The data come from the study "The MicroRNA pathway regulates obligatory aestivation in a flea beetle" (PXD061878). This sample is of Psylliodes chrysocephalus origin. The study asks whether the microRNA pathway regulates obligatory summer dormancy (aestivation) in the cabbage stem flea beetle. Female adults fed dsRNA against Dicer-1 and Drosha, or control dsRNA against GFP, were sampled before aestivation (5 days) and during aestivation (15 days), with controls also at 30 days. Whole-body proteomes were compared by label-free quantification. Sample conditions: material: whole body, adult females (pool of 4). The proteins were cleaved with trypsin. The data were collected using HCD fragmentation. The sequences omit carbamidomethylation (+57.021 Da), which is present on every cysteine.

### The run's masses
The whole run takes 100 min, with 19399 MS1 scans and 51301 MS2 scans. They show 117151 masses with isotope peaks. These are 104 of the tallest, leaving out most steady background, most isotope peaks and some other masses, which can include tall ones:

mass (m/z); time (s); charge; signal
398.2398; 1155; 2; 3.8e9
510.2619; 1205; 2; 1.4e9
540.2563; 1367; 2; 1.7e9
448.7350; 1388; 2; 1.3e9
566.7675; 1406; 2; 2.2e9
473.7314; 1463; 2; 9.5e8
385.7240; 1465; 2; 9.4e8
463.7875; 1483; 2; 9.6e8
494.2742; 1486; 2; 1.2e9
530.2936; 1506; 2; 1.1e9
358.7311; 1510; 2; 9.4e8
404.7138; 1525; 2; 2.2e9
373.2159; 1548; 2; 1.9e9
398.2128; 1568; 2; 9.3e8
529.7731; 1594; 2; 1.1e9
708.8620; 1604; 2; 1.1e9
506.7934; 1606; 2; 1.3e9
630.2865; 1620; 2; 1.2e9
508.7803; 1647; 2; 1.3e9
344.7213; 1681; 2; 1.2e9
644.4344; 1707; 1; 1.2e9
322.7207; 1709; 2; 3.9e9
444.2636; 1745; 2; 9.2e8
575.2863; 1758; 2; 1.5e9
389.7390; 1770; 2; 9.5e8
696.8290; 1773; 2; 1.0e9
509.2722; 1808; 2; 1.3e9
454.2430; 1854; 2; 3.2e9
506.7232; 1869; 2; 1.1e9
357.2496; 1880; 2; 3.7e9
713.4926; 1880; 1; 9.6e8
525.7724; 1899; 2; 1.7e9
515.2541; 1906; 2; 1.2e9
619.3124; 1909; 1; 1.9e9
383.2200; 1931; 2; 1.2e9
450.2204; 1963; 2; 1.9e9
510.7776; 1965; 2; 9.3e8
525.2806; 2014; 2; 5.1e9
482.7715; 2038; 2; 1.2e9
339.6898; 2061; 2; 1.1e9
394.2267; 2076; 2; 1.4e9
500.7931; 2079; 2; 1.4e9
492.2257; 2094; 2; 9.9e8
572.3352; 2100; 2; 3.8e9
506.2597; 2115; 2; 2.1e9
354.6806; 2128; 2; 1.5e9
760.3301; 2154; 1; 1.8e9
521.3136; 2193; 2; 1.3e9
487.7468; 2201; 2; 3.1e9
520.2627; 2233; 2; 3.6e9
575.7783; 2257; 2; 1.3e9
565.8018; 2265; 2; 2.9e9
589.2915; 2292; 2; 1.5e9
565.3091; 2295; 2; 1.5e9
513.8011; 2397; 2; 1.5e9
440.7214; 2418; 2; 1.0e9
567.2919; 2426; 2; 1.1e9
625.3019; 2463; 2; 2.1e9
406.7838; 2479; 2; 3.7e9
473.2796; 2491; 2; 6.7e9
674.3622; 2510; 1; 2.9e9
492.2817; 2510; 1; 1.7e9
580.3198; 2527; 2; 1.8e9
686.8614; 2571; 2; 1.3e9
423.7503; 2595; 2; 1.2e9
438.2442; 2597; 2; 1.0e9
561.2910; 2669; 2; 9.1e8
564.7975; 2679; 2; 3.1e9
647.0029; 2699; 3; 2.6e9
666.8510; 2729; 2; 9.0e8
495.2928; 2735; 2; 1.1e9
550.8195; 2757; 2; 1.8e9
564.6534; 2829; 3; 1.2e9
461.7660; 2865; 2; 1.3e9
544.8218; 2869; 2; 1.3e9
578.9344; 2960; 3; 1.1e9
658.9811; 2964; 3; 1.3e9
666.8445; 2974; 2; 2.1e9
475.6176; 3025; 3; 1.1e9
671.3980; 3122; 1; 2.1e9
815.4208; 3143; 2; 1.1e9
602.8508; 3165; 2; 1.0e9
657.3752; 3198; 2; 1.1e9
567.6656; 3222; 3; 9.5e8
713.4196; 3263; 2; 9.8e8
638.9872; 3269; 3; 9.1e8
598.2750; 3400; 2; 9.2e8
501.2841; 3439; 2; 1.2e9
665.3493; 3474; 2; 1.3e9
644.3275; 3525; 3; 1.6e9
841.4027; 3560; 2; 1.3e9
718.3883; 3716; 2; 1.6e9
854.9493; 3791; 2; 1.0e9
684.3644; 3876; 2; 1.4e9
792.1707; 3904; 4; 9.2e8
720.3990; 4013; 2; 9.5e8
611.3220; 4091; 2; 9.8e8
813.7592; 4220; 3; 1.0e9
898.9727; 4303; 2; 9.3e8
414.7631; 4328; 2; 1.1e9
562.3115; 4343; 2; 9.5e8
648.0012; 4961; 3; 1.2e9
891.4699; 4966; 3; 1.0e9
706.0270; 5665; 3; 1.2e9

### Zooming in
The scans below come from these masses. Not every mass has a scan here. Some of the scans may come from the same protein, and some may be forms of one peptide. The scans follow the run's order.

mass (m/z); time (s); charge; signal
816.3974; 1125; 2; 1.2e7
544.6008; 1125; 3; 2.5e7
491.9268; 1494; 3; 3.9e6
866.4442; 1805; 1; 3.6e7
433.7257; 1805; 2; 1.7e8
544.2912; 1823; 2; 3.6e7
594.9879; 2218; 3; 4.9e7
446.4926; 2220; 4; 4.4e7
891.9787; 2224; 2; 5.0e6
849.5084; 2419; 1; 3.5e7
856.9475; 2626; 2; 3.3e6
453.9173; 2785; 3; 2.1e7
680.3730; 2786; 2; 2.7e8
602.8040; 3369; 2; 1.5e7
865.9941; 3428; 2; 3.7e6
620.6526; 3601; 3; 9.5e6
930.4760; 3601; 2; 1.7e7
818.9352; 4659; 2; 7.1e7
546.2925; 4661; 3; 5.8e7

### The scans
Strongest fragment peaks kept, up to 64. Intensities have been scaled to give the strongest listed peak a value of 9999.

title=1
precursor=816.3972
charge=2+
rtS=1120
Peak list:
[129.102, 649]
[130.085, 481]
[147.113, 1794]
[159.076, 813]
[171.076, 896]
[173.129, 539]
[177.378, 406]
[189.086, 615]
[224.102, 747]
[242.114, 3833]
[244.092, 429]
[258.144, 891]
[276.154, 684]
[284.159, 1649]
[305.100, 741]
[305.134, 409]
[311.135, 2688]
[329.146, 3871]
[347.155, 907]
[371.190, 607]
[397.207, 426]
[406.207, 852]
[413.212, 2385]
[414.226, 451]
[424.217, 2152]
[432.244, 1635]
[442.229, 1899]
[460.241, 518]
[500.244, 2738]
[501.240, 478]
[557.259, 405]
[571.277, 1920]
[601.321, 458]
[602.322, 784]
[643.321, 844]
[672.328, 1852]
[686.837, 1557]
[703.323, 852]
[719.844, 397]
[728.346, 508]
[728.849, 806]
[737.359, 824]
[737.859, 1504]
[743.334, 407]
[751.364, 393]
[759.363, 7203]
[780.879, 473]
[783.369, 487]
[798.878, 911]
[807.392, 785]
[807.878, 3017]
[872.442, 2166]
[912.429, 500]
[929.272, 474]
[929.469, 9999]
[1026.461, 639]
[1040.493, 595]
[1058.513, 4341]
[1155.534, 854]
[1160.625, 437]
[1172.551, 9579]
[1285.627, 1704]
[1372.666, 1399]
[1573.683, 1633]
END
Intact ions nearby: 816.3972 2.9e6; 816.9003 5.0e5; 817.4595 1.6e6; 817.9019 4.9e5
Matches:
1. ASTSLNEGLSTASHEK | almost certain
Source protein: Very long-chain specific acyl-CoA dehydrogenase, mitochondrial (PSYICH_LOCUS4411, A0A9P0CMP5)
Peak annotations: 147.113 y1, 276.154 y2, 413.212 y3, 500.244 y4, 571.277 y5, 672.328 y6, 759.363 y7, 872.442 y8, 929.469 y9, 1058.513 y10, 1172.551 y11, 1285.627 y12, 643.321 y12++, 1372.666 y13, 686.837 y13++, 737.359 y14++, 780.879 y15++, 159.076 b2, 347.155 b4, 460.241 b5, 703.323 b7, 743.334 b15++, 129.102 y1-H2O, 130.085 y1-NH3, 258.144 y2-H2O, 912.429 y9-NH3, 1040.493 y10-H2O, 1155.534 y11-NH3, 728.346 y14-H2O++, 728.849 y14-NH3++, 242.114 b3-H2O, 329.146 b4-H2O, 442.229 b5-H2O, 557.259 b6-NH3, 432.244 a5, 807.392 parent-H2O++, 807.878 parent-NH3++, 171.076 int(ST-H2O), 189.086 int(ST), 244.092 int(NE)

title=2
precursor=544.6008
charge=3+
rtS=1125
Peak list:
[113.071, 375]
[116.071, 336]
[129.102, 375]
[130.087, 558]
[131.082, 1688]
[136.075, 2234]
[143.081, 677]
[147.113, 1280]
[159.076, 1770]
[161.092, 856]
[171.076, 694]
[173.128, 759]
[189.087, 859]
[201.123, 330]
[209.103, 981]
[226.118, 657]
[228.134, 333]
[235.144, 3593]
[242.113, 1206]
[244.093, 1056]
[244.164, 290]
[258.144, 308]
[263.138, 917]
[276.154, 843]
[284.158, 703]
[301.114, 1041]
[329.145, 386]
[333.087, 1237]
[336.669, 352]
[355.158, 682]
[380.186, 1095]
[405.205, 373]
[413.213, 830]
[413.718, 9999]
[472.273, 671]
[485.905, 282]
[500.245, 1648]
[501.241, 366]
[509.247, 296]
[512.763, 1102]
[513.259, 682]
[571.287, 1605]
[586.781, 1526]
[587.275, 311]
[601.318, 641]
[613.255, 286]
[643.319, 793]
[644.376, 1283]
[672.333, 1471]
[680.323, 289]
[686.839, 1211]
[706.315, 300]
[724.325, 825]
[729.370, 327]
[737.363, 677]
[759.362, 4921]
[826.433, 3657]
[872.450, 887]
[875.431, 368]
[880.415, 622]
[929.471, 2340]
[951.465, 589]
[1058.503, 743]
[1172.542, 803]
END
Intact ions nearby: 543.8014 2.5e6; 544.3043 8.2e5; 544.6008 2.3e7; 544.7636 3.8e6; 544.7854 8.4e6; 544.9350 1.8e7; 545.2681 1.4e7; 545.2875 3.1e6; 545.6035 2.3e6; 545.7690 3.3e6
Same neutral mass as scan 1, at another charge and at about the same time. Shared peaks include that scan's y7, y8, y9, y10, y11, y12++, y13++ and y14++.
Matches:
1. ASTSLNEGLSTASHEK | almost certain
Source protein: Very long-chain specific acyl-CoA dehydrogenase, mitochondrial (PSYICH_LOCUS4411, A0A9P0CMP5)
Peak annotations: 147.113 y1, 276.154 y2, 413.213 y3, 500.245 y4, 571.287 y5, 672.333 y6, 336.669 y6++, 759.362 y7, 380.186 y7++, 872.450 y8, 929.471 y9, 1058.503 y10, 1172.542 y11, 586.781 y11++, 643.319 y12++, 686.839 y13++, 737.363 y14++, 159.076 b2, 129.102 y1-H2O, 130.087 y1-NH3, 258.144 y2-H2O, 242.113 b3-H2O, 329.145 b4-H2O, 131.082 a2, 161.092 int(ST-CO), 171.076 int(ST-H2O), 173.128 int(SL-CO), 189.087 int(ST), 201.123 int(SL), 228.134 int(LN), 244.093 int(NE), 301.114 int(NEG)

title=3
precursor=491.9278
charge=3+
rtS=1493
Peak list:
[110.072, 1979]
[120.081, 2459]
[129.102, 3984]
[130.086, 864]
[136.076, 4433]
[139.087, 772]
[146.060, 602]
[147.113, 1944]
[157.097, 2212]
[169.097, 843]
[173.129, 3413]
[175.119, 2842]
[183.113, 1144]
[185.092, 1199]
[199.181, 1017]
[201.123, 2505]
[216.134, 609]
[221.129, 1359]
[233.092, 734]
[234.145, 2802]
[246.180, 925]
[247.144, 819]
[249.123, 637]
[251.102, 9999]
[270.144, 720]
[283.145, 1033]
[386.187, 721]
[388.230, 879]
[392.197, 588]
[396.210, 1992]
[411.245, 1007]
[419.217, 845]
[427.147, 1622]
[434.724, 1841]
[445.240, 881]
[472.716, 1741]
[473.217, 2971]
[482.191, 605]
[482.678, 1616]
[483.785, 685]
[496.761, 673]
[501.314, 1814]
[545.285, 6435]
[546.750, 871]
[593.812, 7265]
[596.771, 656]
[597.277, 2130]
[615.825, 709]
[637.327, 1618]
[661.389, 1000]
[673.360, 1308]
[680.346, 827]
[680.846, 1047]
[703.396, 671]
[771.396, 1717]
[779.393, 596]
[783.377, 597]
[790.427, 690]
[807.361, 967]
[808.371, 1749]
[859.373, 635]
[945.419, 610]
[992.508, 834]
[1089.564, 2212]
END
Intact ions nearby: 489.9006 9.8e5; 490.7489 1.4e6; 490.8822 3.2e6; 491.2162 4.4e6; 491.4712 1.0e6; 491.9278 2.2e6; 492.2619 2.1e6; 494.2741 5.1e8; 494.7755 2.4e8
Matches:
1. LSSPPAMEHLVHR | almost certain
Source protein: Very long-chain specific acyl-CoA dehydrogenase, mitochondrial (PSYICH_LOCUS4411, A0A9P0CMP5)
Peak annotations: 175.119 y1, 411.245 y3, 661.389 y5, 790.427 y6, 992.508 y8, 496.761 y8++, 1089.564 y9, 545.285 y9++, 593.812 y10++, 396.210 y10+++, 637.327 y11++, 680.846 y12++, 201.123 b2, 183.113 b2-H2O, 270.144 b3-H2O, 173.129 a2, 110.072 imm(H)

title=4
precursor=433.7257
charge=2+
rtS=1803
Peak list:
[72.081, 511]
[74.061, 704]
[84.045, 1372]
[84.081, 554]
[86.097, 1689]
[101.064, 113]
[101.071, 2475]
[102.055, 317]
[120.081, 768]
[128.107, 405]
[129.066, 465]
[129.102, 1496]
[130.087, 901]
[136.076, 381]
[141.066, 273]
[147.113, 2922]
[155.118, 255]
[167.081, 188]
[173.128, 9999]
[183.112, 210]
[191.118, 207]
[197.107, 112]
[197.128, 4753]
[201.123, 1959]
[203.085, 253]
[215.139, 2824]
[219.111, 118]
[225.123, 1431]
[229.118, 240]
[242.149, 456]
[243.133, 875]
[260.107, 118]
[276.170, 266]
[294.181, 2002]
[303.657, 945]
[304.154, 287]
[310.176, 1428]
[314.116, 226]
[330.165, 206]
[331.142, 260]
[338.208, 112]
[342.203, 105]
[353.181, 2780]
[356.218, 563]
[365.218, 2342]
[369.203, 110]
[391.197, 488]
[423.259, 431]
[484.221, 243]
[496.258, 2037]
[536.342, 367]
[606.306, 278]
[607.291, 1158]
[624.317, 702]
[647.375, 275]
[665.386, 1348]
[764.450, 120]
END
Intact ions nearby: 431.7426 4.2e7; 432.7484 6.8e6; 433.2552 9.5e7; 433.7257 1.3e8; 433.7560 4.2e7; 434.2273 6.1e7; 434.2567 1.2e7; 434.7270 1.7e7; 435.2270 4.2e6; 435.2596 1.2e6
Matches:
1. ELQMAFK | almost certain
Source protein: Very long-chain specific acyl-CoA dehydrogenase, mitochondrial (PSYICH_LOCUS4411, A0A9P0CMP5)
Peak annotations: 147.113 y1, 294.181 y2, 365.218 y3, 496.258 y4, 624.317 y5, 369.203 y6++, 243.133 b2, 129.102 y1-H2O, 130.087 y1-NH3, 276.170 y2-H2O, 607.291 y5-NH3, 225.123 b2-H2O, 353.181 b3-H2O, 484.221 b4-H2O, 102.055 a1, 215.139 a2, 191.118 int(AF-CO), 203.085 int(MA), 219.111 int(AF), 242.149 int(LQ), 260.107 int(QM), 331.142 int(QMA), 84.045 imm(E-H2O), 84.081 imm(K-NH3), 86.097 imm(L/I), 101.071 imm(Q), 120.081 imm(F)
Likely co-fragmented peptide: TVELLYK [z=2] - 201.123 b2, 310.176 y2, 330.165 b3, 423.259 y3, 536.342 y4, 665.386 y5, 764.450 y6

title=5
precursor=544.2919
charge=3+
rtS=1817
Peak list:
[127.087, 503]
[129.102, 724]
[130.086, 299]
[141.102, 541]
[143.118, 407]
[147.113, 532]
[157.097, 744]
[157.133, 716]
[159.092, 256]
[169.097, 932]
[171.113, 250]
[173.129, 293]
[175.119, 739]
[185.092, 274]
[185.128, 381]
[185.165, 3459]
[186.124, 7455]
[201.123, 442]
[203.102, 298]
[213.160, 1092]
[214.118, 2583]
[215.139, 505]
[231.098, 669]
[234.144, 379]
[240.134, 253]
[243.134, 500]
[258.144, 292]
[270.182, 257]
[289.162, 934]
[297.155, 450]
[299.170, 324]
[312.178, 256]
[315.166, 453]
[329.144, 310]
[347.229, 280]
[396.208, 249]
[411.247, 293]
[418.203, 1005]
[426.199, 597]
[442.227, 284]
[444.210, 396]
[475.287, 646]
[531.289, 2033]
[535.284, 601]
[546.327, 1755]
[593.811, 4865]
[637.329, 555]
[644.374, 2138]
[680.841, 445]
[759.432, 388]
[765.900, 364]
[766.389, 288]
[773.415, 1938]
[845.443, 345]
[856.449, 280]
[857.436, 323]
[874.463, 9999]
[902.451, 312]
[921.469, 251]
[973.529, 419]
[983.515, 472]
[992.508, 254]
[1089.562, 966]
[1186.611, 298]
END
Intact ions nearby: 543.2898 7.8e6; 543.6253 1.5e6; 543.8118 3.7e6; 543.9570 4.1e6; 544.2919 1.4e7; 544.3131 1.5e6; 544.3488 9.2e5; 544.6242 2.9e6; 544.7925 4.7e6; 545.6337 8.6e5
Matches:
1. VGLSSPPAMEHLVHR with an M+1 precursor | almost certain
Source protein: Very long-chain specific acyl-CoA dehydrogenase, mitochondrial (PSYICH_LOCUS4411, A0A9P0CMP5)
Peak annotations: 175.119 y1, 312.178 y2, 411.247 y3, 921.469 y7, 992.508 y8, 1089.562 y9, 1186.611 y10, 593.811 y10++, 637.329 y11++, 680.841 y12++, 765.900 y14++, 157.097 b2, 270.182 b3, 773.415 y6-NH3, 129.102 a2, 240.134 int(GLS-H2O), 258.144 int(GLS)

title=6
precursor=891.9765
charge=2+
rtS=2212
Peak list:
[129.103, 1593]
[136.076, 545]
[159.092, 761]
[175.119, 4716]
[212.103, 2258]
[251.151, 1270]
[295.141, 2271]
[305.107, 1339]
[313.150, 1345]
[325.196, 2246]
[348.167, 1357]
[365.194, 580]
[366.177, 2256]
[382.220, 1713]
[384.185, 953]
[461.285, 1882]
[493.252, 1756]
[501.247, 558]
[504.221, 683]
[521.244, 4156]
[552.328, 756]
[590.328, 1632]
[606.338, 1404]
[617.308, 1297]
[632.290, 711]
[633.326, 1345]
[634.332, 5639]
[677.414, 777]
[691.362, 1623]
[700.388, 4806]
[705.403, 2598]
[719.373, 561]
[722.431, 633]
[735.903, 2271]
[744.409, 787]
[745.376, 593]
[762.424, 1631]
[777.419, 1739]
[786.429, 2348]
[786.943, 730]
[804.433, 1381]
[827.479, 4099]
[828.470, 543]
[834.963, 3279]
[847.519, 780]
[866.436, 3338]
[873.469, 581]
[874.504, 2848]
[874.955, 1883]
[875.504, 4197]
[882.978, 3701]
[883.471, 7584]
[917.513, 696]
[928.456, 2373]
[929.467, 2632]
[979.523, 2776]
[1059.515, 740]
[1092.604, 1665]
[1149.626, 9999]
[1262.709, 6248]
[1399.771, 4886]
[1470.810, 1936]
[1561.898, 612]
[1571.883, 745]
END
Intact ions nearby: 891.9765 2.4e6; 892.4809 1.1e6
Matches:
1. NPTAHLGLIFEEASKR | almost certain
Source protein: Very long-chain specific acyl-CoA dehydrogenase, mitochondrial (PSYICH_LOCUS4411, A0A9P0CMP5)
Peak annotations: 175.119 y1, 461.285 y4, 590.328 y5, 719.373 y6, 866.436 y7, 979.523 y8, 1092.604 y9, 1149.626 y10, 1262.709 y11, 1399.771 y12, 700.388 y12++, 1470.810 y13, 735.903 y13++, 786.429 y14++, 834.963 y15++, 212.103 b2, 313.150 b3, 384.185 b4, 521.244 b5, 634.332 b6, 691.362 b7, 804.433 b8, 917.513 b9, 777.419 y14-H2O++, 295.141 b3-H2O, 366.177 b4-H2O, 504.221 b5-NH3, 617.308 b6-NH3, 493.252 a5, 606.338 a6, 882.978 parent-H2O++, 883.471 parent-NH3++, 251.151 int(HL)

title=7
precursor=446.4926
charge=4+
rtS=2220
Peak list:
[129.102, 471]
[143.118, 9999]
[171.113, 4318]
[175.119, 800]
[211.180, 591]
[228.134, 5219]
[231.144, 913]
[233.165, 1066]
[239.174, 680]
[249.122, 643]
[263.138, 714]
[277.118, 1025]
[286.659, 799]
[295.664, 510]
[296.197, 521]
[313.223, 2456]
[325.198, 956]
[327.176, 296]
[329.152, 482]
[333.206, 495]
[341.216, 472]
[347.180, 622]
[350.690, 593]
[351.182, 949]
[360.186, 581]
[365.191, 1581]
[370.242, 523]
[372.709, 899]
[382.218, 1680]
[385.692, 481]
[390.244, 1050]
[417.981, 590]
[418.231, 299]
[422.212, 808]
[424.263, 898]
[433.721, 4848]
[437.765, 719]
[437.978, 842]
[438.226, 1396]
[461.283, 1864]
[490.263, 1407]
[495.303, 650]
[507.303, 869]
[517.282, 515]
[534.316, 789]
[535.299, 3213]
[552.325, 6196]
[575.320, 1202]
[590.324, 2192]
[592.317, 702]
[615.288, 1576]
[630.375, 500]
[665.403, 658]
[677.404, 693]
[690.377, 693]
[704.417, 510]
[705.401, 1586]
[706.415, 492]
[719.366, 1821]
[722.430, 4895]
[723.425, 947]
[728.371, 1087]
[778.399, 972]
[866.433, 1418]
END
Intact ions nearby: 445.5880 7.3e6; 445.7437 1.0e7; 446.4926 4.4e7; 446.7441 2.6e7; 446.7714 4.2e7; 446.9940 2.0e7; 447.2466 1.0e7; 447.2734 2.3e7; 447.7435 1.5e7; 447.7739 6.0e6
Same neutral mass as scan 6, in a different charge state and at about the same time. Shared peaks include that scan's y1, y4, y5, y6 and y7.
Matches:
1. NPTAHLGLIFEEASKR | almost certain
Source protein: Very long-chain specific acyl-CoA dehydrogenase, mitochondrial (PSYICH_LOCUS4411, A0A9P0CMP5)
Peak annotations: 175.119 y1, 390.244 y3, 461.283 y4, 231.144 y4++, 590.324 y5, 295.664 y5++, 719.366 y6, 360.186 y6++, 866.433 y7, 433.721 y7++, 490.263 y8++, 327.176 y8+++, 575.320 y10++, 417.981 y15++++, 286.659 y5-H2O++, 351.182 y6-H2O++, 418.231 y15++++ isotope

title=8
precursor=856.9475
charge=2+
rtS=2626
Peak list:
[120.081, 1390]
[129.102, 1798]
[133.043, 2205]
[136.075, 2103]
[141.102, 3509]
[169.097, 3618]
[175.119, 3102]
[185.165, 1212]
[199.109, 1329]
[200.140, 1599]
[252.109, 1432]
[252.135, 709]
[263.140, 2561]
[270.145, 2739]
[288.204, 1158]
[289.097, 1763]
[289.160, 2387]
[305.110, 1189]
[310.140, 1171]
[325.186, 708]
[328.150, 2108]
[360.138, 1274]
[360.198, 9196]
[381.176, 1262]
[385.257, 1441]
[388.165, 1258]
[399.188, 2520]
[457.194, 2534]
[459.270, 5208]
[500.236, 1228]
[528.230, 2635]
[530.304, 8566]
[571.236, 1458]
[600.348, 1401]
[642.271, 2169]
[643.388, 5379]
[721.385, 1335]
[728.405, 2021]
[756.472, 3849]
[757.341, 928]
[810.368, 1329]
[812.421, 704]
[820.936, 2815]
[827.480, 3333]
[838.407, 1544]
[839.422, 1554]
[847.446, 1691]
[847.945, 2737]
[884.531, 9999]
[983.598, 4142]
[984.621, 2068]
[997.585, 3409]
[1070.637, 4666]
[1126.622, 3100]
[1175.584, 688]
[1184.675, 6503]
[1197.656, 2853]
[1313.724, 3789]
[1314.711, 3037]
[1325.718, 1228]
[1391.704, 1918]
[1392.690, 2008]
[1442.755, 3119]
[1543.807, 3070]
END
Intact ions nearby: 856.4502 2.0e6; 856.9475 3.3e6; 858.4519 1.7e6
Matches:
1. NLCQAEGIVQTNPLR | highly likely
Source protein: Very long-chain specific acyl-CoA dehydrogenase, mitochondrial (PSYICH_LOCUS4411, A0A9P0CMP5)
Peak annotations: 175.119 y1, 288.204 y2, 385.257 y3, 600.348 y5, 728.405 y6, 827.480 y7, 997.585 y9, 1126.622 y10, 1197.656 y11, 1325.718 y12, 388.165 b3, 200.140 a2, 847.945 parent-H2O++, 133.043 imm(C(cam))

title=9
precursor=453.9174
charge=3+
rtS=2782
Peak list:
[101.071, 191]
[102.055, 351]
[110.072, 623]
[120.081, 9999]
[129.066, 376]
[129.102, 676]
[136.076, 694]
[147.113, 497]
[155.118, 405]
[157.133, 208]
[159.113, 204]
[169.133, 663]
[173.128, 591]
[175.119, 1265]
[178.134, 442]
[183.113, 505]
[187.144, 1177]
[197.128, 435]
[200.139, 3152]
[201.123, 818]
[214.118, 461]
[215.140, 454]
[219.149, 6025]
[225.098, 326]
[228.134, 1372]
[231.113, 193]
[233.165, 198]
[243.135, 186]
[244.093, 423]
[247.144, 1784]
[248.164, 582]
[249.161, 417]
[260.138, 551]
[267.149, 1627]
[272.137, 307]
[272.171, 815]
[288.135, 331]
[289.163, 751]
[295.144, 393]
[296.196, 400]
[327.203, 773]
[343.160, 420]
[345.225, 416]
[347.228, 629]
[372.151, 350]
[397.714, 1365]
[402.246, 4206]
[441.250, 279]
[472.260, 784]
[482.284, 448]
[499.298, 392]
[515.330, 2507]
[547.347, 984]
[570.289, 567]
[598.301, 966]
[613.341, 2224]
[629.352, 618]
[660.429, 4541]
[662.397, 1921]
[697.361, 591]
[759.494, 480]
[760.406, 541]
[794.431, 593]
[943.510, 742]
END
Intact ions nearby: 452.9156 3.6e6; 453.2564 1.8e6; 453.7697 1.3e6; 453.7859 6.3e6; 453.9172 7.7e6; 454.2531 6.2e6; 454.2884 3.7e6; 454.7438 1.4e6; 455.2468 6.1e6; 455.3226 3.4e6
Matches:
1. NIVNEQFILNR | almost certain
Source protein: Very long-chain specific acyl-CoA dehydrogenase, mitochondrial (PSYICH_LOCUS4411, A0A9P0CMP5)
Peak annotations: 175.119 y1, 289.163 y2, 402.246 y3, 515.330 y4, 662.397 y5, 228.134 b2, 327.203 b3, 441.250 b4, 570.289 b5, 272.137 y2-NH3, 200.139 a2, 343.160 int(VNE), 372.151 int(NEQ), 101.071 imm(Q), 102.055 imm(E), 120.081 imm(F)
Likely co-fragmented peptide: FVLSIVTK [z=2] - 147.113 y1, 247.144 b2, 347.228 y3, 547.347 y5, 660.429 y6, 759.494 y7

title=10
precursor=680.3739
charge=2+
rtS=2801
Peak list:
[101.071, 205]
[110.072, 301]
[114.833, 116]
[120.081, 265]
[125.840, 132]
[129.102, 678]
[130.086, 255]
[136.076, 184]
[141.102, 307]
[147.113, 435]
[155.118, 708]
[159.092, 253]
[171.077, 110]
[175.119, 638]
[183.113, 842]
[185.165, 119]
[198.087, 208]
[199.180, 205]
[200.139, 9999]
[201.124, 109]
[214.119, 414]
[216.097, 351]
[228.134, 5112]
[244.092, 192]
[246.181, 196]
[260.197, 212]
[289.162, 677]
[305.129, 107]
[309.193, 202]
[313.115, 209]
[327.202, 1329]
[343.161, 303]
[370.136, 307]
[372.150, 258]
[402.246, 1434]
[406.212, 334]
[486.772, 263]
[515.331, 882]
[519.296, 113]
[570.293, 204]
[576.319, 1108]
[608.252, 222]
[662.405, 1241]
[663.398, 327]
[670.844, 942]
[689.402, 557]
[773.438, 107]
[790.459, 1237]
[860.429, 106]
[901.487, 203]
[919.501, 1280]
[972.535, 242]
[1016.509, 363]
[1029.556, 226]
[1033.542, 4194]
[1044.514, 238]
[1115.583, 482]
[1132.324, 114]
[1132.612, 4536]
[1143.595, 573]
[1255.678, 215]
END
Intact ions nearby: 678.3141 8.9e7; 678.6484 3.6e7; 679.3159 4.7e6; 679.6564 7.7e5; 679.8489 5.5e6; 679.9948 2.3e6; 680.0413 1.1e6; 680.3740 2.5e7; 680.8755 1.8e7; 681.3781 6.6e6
The same neutral mass as scan 9, at another charge and at about the same time. The peaks in common include that scan's b2, b3, b5, y1, y2, y3, y4 and y5.
Matches:
1. NIVNEQFILNR | almost certain
Source protein: Very long-chain specific acyl-CoA dehydrogenase, mitochondrial (PSYICH_LOCUS4411, A0A9P0CMP5)
Peak annotations: 175.119 y1, 289.162 y2, 402.246 y3, 515.331 y4, 662.405 y5, 790.459 y6, 919.501 y7, 1033.542 y8, 1132.612 y9, 228.134 b2, 327.202 b3, 570.293 b5, 773.438 y6-NH3, 901.487 y7-H2O, 1016.509 y8-NH3, 1115.583 y9-NH3, 309.193 b3-H2O, 200.139 a2, 214.119 int(VN), 216.097 int(NE-CO), 244.092 int(NE), 343.161 int(VNE), 372.150 int(NEQ), 101.071 imm(Q), 120.081 imm(F)

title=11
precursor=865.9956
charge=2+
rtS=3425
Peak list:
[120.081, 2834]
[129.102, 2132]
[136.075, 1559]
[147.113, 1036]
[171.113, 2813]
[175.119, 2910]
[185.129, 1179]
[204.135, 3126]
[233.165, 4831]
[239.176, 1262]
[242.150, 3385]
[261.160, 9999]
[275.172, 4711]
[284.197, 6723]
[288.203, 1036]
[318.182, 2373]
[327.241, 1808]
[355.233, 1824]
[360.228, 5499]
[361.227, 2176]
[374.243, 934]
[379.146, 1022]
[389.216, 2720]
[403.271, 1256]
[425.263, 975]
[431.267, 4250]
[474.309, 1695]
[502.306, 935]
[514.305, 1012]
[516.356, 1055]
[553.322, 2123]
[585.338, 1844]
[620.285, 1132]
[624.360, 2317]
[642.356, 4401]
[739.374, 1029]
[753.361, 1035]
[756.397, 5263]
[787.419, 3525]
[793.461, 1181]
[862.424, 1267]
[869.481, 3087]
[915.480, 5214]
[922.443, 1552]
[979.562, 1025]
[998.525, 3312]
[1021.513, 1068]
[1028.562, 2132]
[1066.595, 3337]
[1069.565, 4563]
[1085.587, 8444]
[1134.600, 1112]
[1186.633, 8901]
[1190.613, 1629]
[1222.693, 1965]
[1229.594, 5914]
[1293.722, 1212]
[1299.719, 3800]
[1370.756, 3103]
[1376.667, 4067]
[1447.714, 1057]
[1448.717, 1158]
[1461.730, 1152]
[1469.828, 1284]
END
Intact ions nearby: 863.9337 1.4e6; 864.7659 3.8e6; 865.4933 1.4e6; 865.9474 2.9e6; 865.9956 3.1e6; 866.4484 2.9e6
Matches:
1. LFVALTGIQYAGAHLR with an M+1 precursor | almost certain
Source protein: Very long-chain specific acyl-CoA dehydrogenase, mitochondrial (PSYICH_LOCUS4411, A0A9P0CMP5)
Peak annotations: 175.119 y1, 288.203 y2, 425.263 y3, 553.322 y5, 624.360 y6, 787.419 y7, 915.480 y8, 1028.562 y9, 1085.587 y10, 1186.633 y11, 1299.719 y12, 1370.756 y13, 1469.828 y14, 261.160 b2, 360.228 b3, 431.267 b4, 233.165 a2, 403.271 a4, 171.113 int(VA), 185.129 int(AL), 242.150 int(IQ), 284.197 int(VAL), 318.182 int(FVA), 120.081 imm(F), 136.075 imm(Y)

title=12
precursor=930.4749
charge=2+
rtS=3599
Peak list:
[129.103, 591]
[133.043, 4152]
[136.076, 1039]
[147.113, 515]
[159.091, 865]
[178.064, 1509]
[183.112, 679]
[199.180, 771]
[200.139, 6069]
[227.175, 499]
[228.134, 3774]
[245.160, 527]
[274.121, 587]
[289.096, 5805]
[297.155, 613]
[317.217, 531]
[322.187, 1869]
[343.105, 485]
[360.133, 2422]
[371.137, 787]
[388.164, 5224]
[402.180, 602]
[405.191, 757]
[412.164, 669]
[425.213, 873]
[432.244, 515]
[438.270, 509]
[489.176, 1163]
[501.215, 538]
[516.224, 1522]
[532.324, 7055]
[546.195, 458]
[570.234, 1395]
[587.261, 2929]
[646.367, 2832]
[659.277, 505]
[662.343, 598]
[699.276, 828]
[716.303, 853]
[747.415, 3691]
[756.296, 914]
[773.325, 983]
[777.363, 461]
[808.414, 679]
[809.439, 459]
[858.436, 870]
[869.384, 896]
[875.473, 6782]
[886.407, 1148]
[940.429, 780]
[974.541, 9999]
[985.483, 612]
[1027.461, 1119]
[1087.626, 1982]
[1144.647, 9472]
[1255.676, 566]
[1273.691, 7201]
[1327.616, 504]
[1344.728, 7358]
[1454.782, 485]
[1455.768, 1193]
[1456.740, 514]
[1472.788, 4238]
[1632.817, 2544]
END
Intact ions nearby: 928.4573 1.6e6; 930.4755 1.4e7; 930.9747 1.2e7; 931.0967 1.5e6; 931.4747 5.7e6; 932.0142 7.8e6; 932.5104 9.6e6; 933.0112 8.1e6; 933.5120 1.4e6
Relative to scan 8, this peptide measures about 147.05 Da heavier. The peaks in common include scan 8's b3. Moved by the same mass: that scan's y3 to 532.324 (y4 here), y5 to 747.415 (y6 here), y6 to 875.473 (y7 here), y7 to 974.541 (y8 here), y9 to 1144.647 (y10 here).
Matches:
1. NLCQAEGIVQTNPLRF | almost certain
Source protein: Very long-chain specific acyl-CoA dehydrogenase, mitochondrial (PSYICH_LOCUS4411, A0A9P0CMP5)
Peak annotations: 322.187 y2, 532.324 y4, 646.367 y5, 747.415 y6, 875.473 y7, 974.541 y8, 1087.626 y9, 1144.647 y10, 1273.691 y11, 1344.728 y12, 1472.788 y13, 1632.817 y14, 228.134 b2, 388.164 b3, 516.224 b4, 587.261 b5, 716.303 b6, 773.325 b7, 886.407 b8, 985.483 b9, 1255.676 y11-H2O, 1454.782 y13-H2O, 1455.768 y13-NH3, 371.137 b3-NH3, 570.234 b5-NH3, 699.276 b6-NH3, 756.296 b7-NH3, 869.384 b8-NH3, 200.139 a2, 274.121 int(LC), 289.096 int(CQ), 360.133 int(CQA), 402.180 int(LCQ), 489.176 int(CQAE), 133.043 imm(C(cam))

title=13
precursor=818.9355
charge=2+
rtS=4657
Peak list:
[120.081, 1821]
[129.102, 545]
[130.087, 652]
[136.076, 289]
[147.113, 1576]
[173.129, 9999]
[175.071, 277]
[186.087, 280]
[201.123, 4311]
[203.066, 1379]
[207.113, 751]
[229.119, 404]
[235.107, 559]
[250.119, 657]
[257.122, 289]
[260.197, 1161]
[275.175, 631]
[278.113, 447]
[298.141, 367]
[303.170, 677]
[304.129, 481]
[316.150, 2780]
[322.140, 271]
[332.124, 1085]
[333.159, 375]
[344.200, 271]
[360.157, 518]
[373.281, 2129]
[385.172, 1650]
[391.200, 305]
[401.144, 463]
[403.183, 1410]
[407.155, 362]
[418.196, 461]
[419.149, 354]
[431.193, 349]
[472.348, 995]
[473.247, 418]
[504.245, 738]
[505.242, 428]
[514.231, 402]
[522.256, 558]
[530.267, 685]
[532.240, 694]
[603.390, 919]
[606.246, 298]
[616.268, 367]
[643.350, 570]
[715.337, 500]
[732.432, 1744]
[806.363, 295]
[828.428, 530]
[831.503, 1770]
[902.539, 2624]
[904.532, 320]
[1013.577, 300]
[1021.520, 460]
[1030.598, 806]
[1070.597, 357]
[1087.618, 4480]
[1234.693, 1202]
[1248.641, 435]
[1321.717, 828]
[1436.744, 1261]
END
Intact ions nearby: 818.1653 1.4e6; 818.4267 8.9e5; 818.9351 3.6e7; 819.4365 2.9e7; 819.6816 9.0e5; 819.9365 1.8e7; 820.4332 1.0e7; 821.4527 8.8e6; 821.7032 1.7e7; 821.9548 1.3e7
Matches:
1. SIDSFGQAVEMVLIK | almost certain
Source protein: Very long-chain specific acyl-CoA dehydrogenase, mitochondrial (PSYICH_LOCUS4411, A0A9P0CMP5)
Peak annotations: 147.113 y1, 260.197 y2, 373.281 y3, 472.348 y4, 603.390 y5, 732.432 y6, 831.503 y7, 902.539 y8, 1030.598 y9, 1087.618 y10, 1234.693 y11, 1321.717 y12, 1436.744 y13, 201.123 b2, 316.150 b3, 403.183 b4, 806.363 b8, 129.102 y1-H2O, 130.087 y1-NH3, 1013.577 y9-NH3, 1070.597 y10-NH3, 298.141 b3-H2O, 385.172 b4-H2O, 532.240 b5-H2O, 173.129 a2, 175.071 int(DS-CO), 186.087 int(GQ), 203.066 int(DS), 207.113 int(SF-CO), 229.119 int(ID), 235.107 int(SF), 257.122 int(GQA), 344.200 int(MVL), 360.157 int(VEM), 407.155 int(DSFG), 431.193 int(AVEM), 120.081 imm(F)
Likely co-fragmented peptide: NYINIAEDLIGFEK [z=2] - 278.113 b2, 391.200 b3, 505.242 b4, 1021.520 y9, 1248.641 y11

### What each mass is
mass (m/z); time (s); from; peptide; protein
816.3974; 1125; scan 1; ASTSLNEGLSTASHEK; Very long-chain specific acyl-CoA dehydrogenase, mitochondrial (A0A9P0CMP5)
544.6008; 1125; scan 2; ASTSLNEGLSTASHEK; Very long-chain specific acyl-CoA dehydrogenase, mitochondrial (A0A9P0CMP5)
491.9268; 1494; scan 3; LSSPPAMEHLVHR; Very long-chain specific acyl-CoA dehydrogenase, mitochondrial (A0A9P0CMP5)
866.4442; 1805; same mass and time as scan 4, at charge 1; ELQMAFK; Very long-chain specific acyl-CoA dehydrogenase, mitochondrial (A0A9P0CMP5)
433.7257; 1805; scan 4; ELQMAFK; Very long-chain specific acyl-CoA dehydrogenase, mitochondrial (A0A9P0CMP5)
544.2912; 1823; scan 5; VGLSSPPAMEHLVHR with an M+1 precursor; Very long-chain specific acyl-CoA dehydrogenase, mitochondrial (A0A9P0CMP5)
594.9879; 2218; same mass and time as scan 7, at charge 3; NPTAHLGLIFEEASKR; Very long-chain specific acyl-CoA dehydrogenase, mitochondrial (A0A9P0CMP5)
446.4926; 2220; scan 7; NPTAHLGLIFEEASKR; Very long-chain specific acyl-CoA dehydrogenase, mitochondrial (A0A9P0CMP5)
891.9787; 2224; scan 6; NPTAHLGLIFEEASKR; Very long-chain specific acyl-CoA dehydrogenase, mitochondrial (A0A9P0CMP5)
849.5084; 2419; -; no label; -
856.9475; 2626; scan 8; NLCQAEGIVQTNPLR; Very long-chain specific acyl-CoA dehydrogenase, mitochondrial (A0A9P0CMP5)
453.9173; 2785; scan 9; NIVNEQFILNR; Very long-chain specific acyl-CoA dehydrogenase, mitochondrial (A0A9P0CMP5)
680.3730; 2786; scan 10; NIVNEQFILNR; Very long-chain specific acyl-CoA dehydrogenase, mitochondrial (A0A9P0CMP5)
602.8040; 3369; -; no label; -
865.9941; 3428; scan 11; LFVALTGIQYAGAHLR with an M+1 precursor; Very long-chain specific acyl-CoA dehydrogenase, mitochondrial (A0A9P0CMP5)
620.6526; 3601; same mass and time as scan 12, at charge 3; NLCQAEGIVQTNPLRF; Very long-chain specific acyl-CoA dehydrogenase, mitochondrial (A0A9P0CMP5)
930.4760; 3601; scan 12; NLCQAEGIVQTNPLRF; Very long-chain specific acyl-CoA dehydrogenase, mitochondrial (A0A9P0CMP5)
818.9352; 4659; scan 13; SIDSFGQAVEMVLIK; Very long-chain specific acyl-CoA dehydrogenase, mitochondrial (A0A9P0CMP5)
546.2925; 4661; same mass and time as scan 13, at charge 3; SIDSFGQAVEMVLIK; Very long-chain specific acyl-CoA dehydrogenase, mitochondrial (A0A9P0CMP5)

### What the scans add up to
- Scans 1, 2, 3, 4, 5, 6, 7, 8, 9, 10, 11, 12 and 13: 10 peptides of Very long-chain specific acyl-CoA dehydrogenase, mitochondrial (PSYICH_LOCUS4411, A0A9P0CMP5). These scans cover residues 446-484, 489-503, 515-529, 533-543, 561-576 and 615-630 of its 630 residues.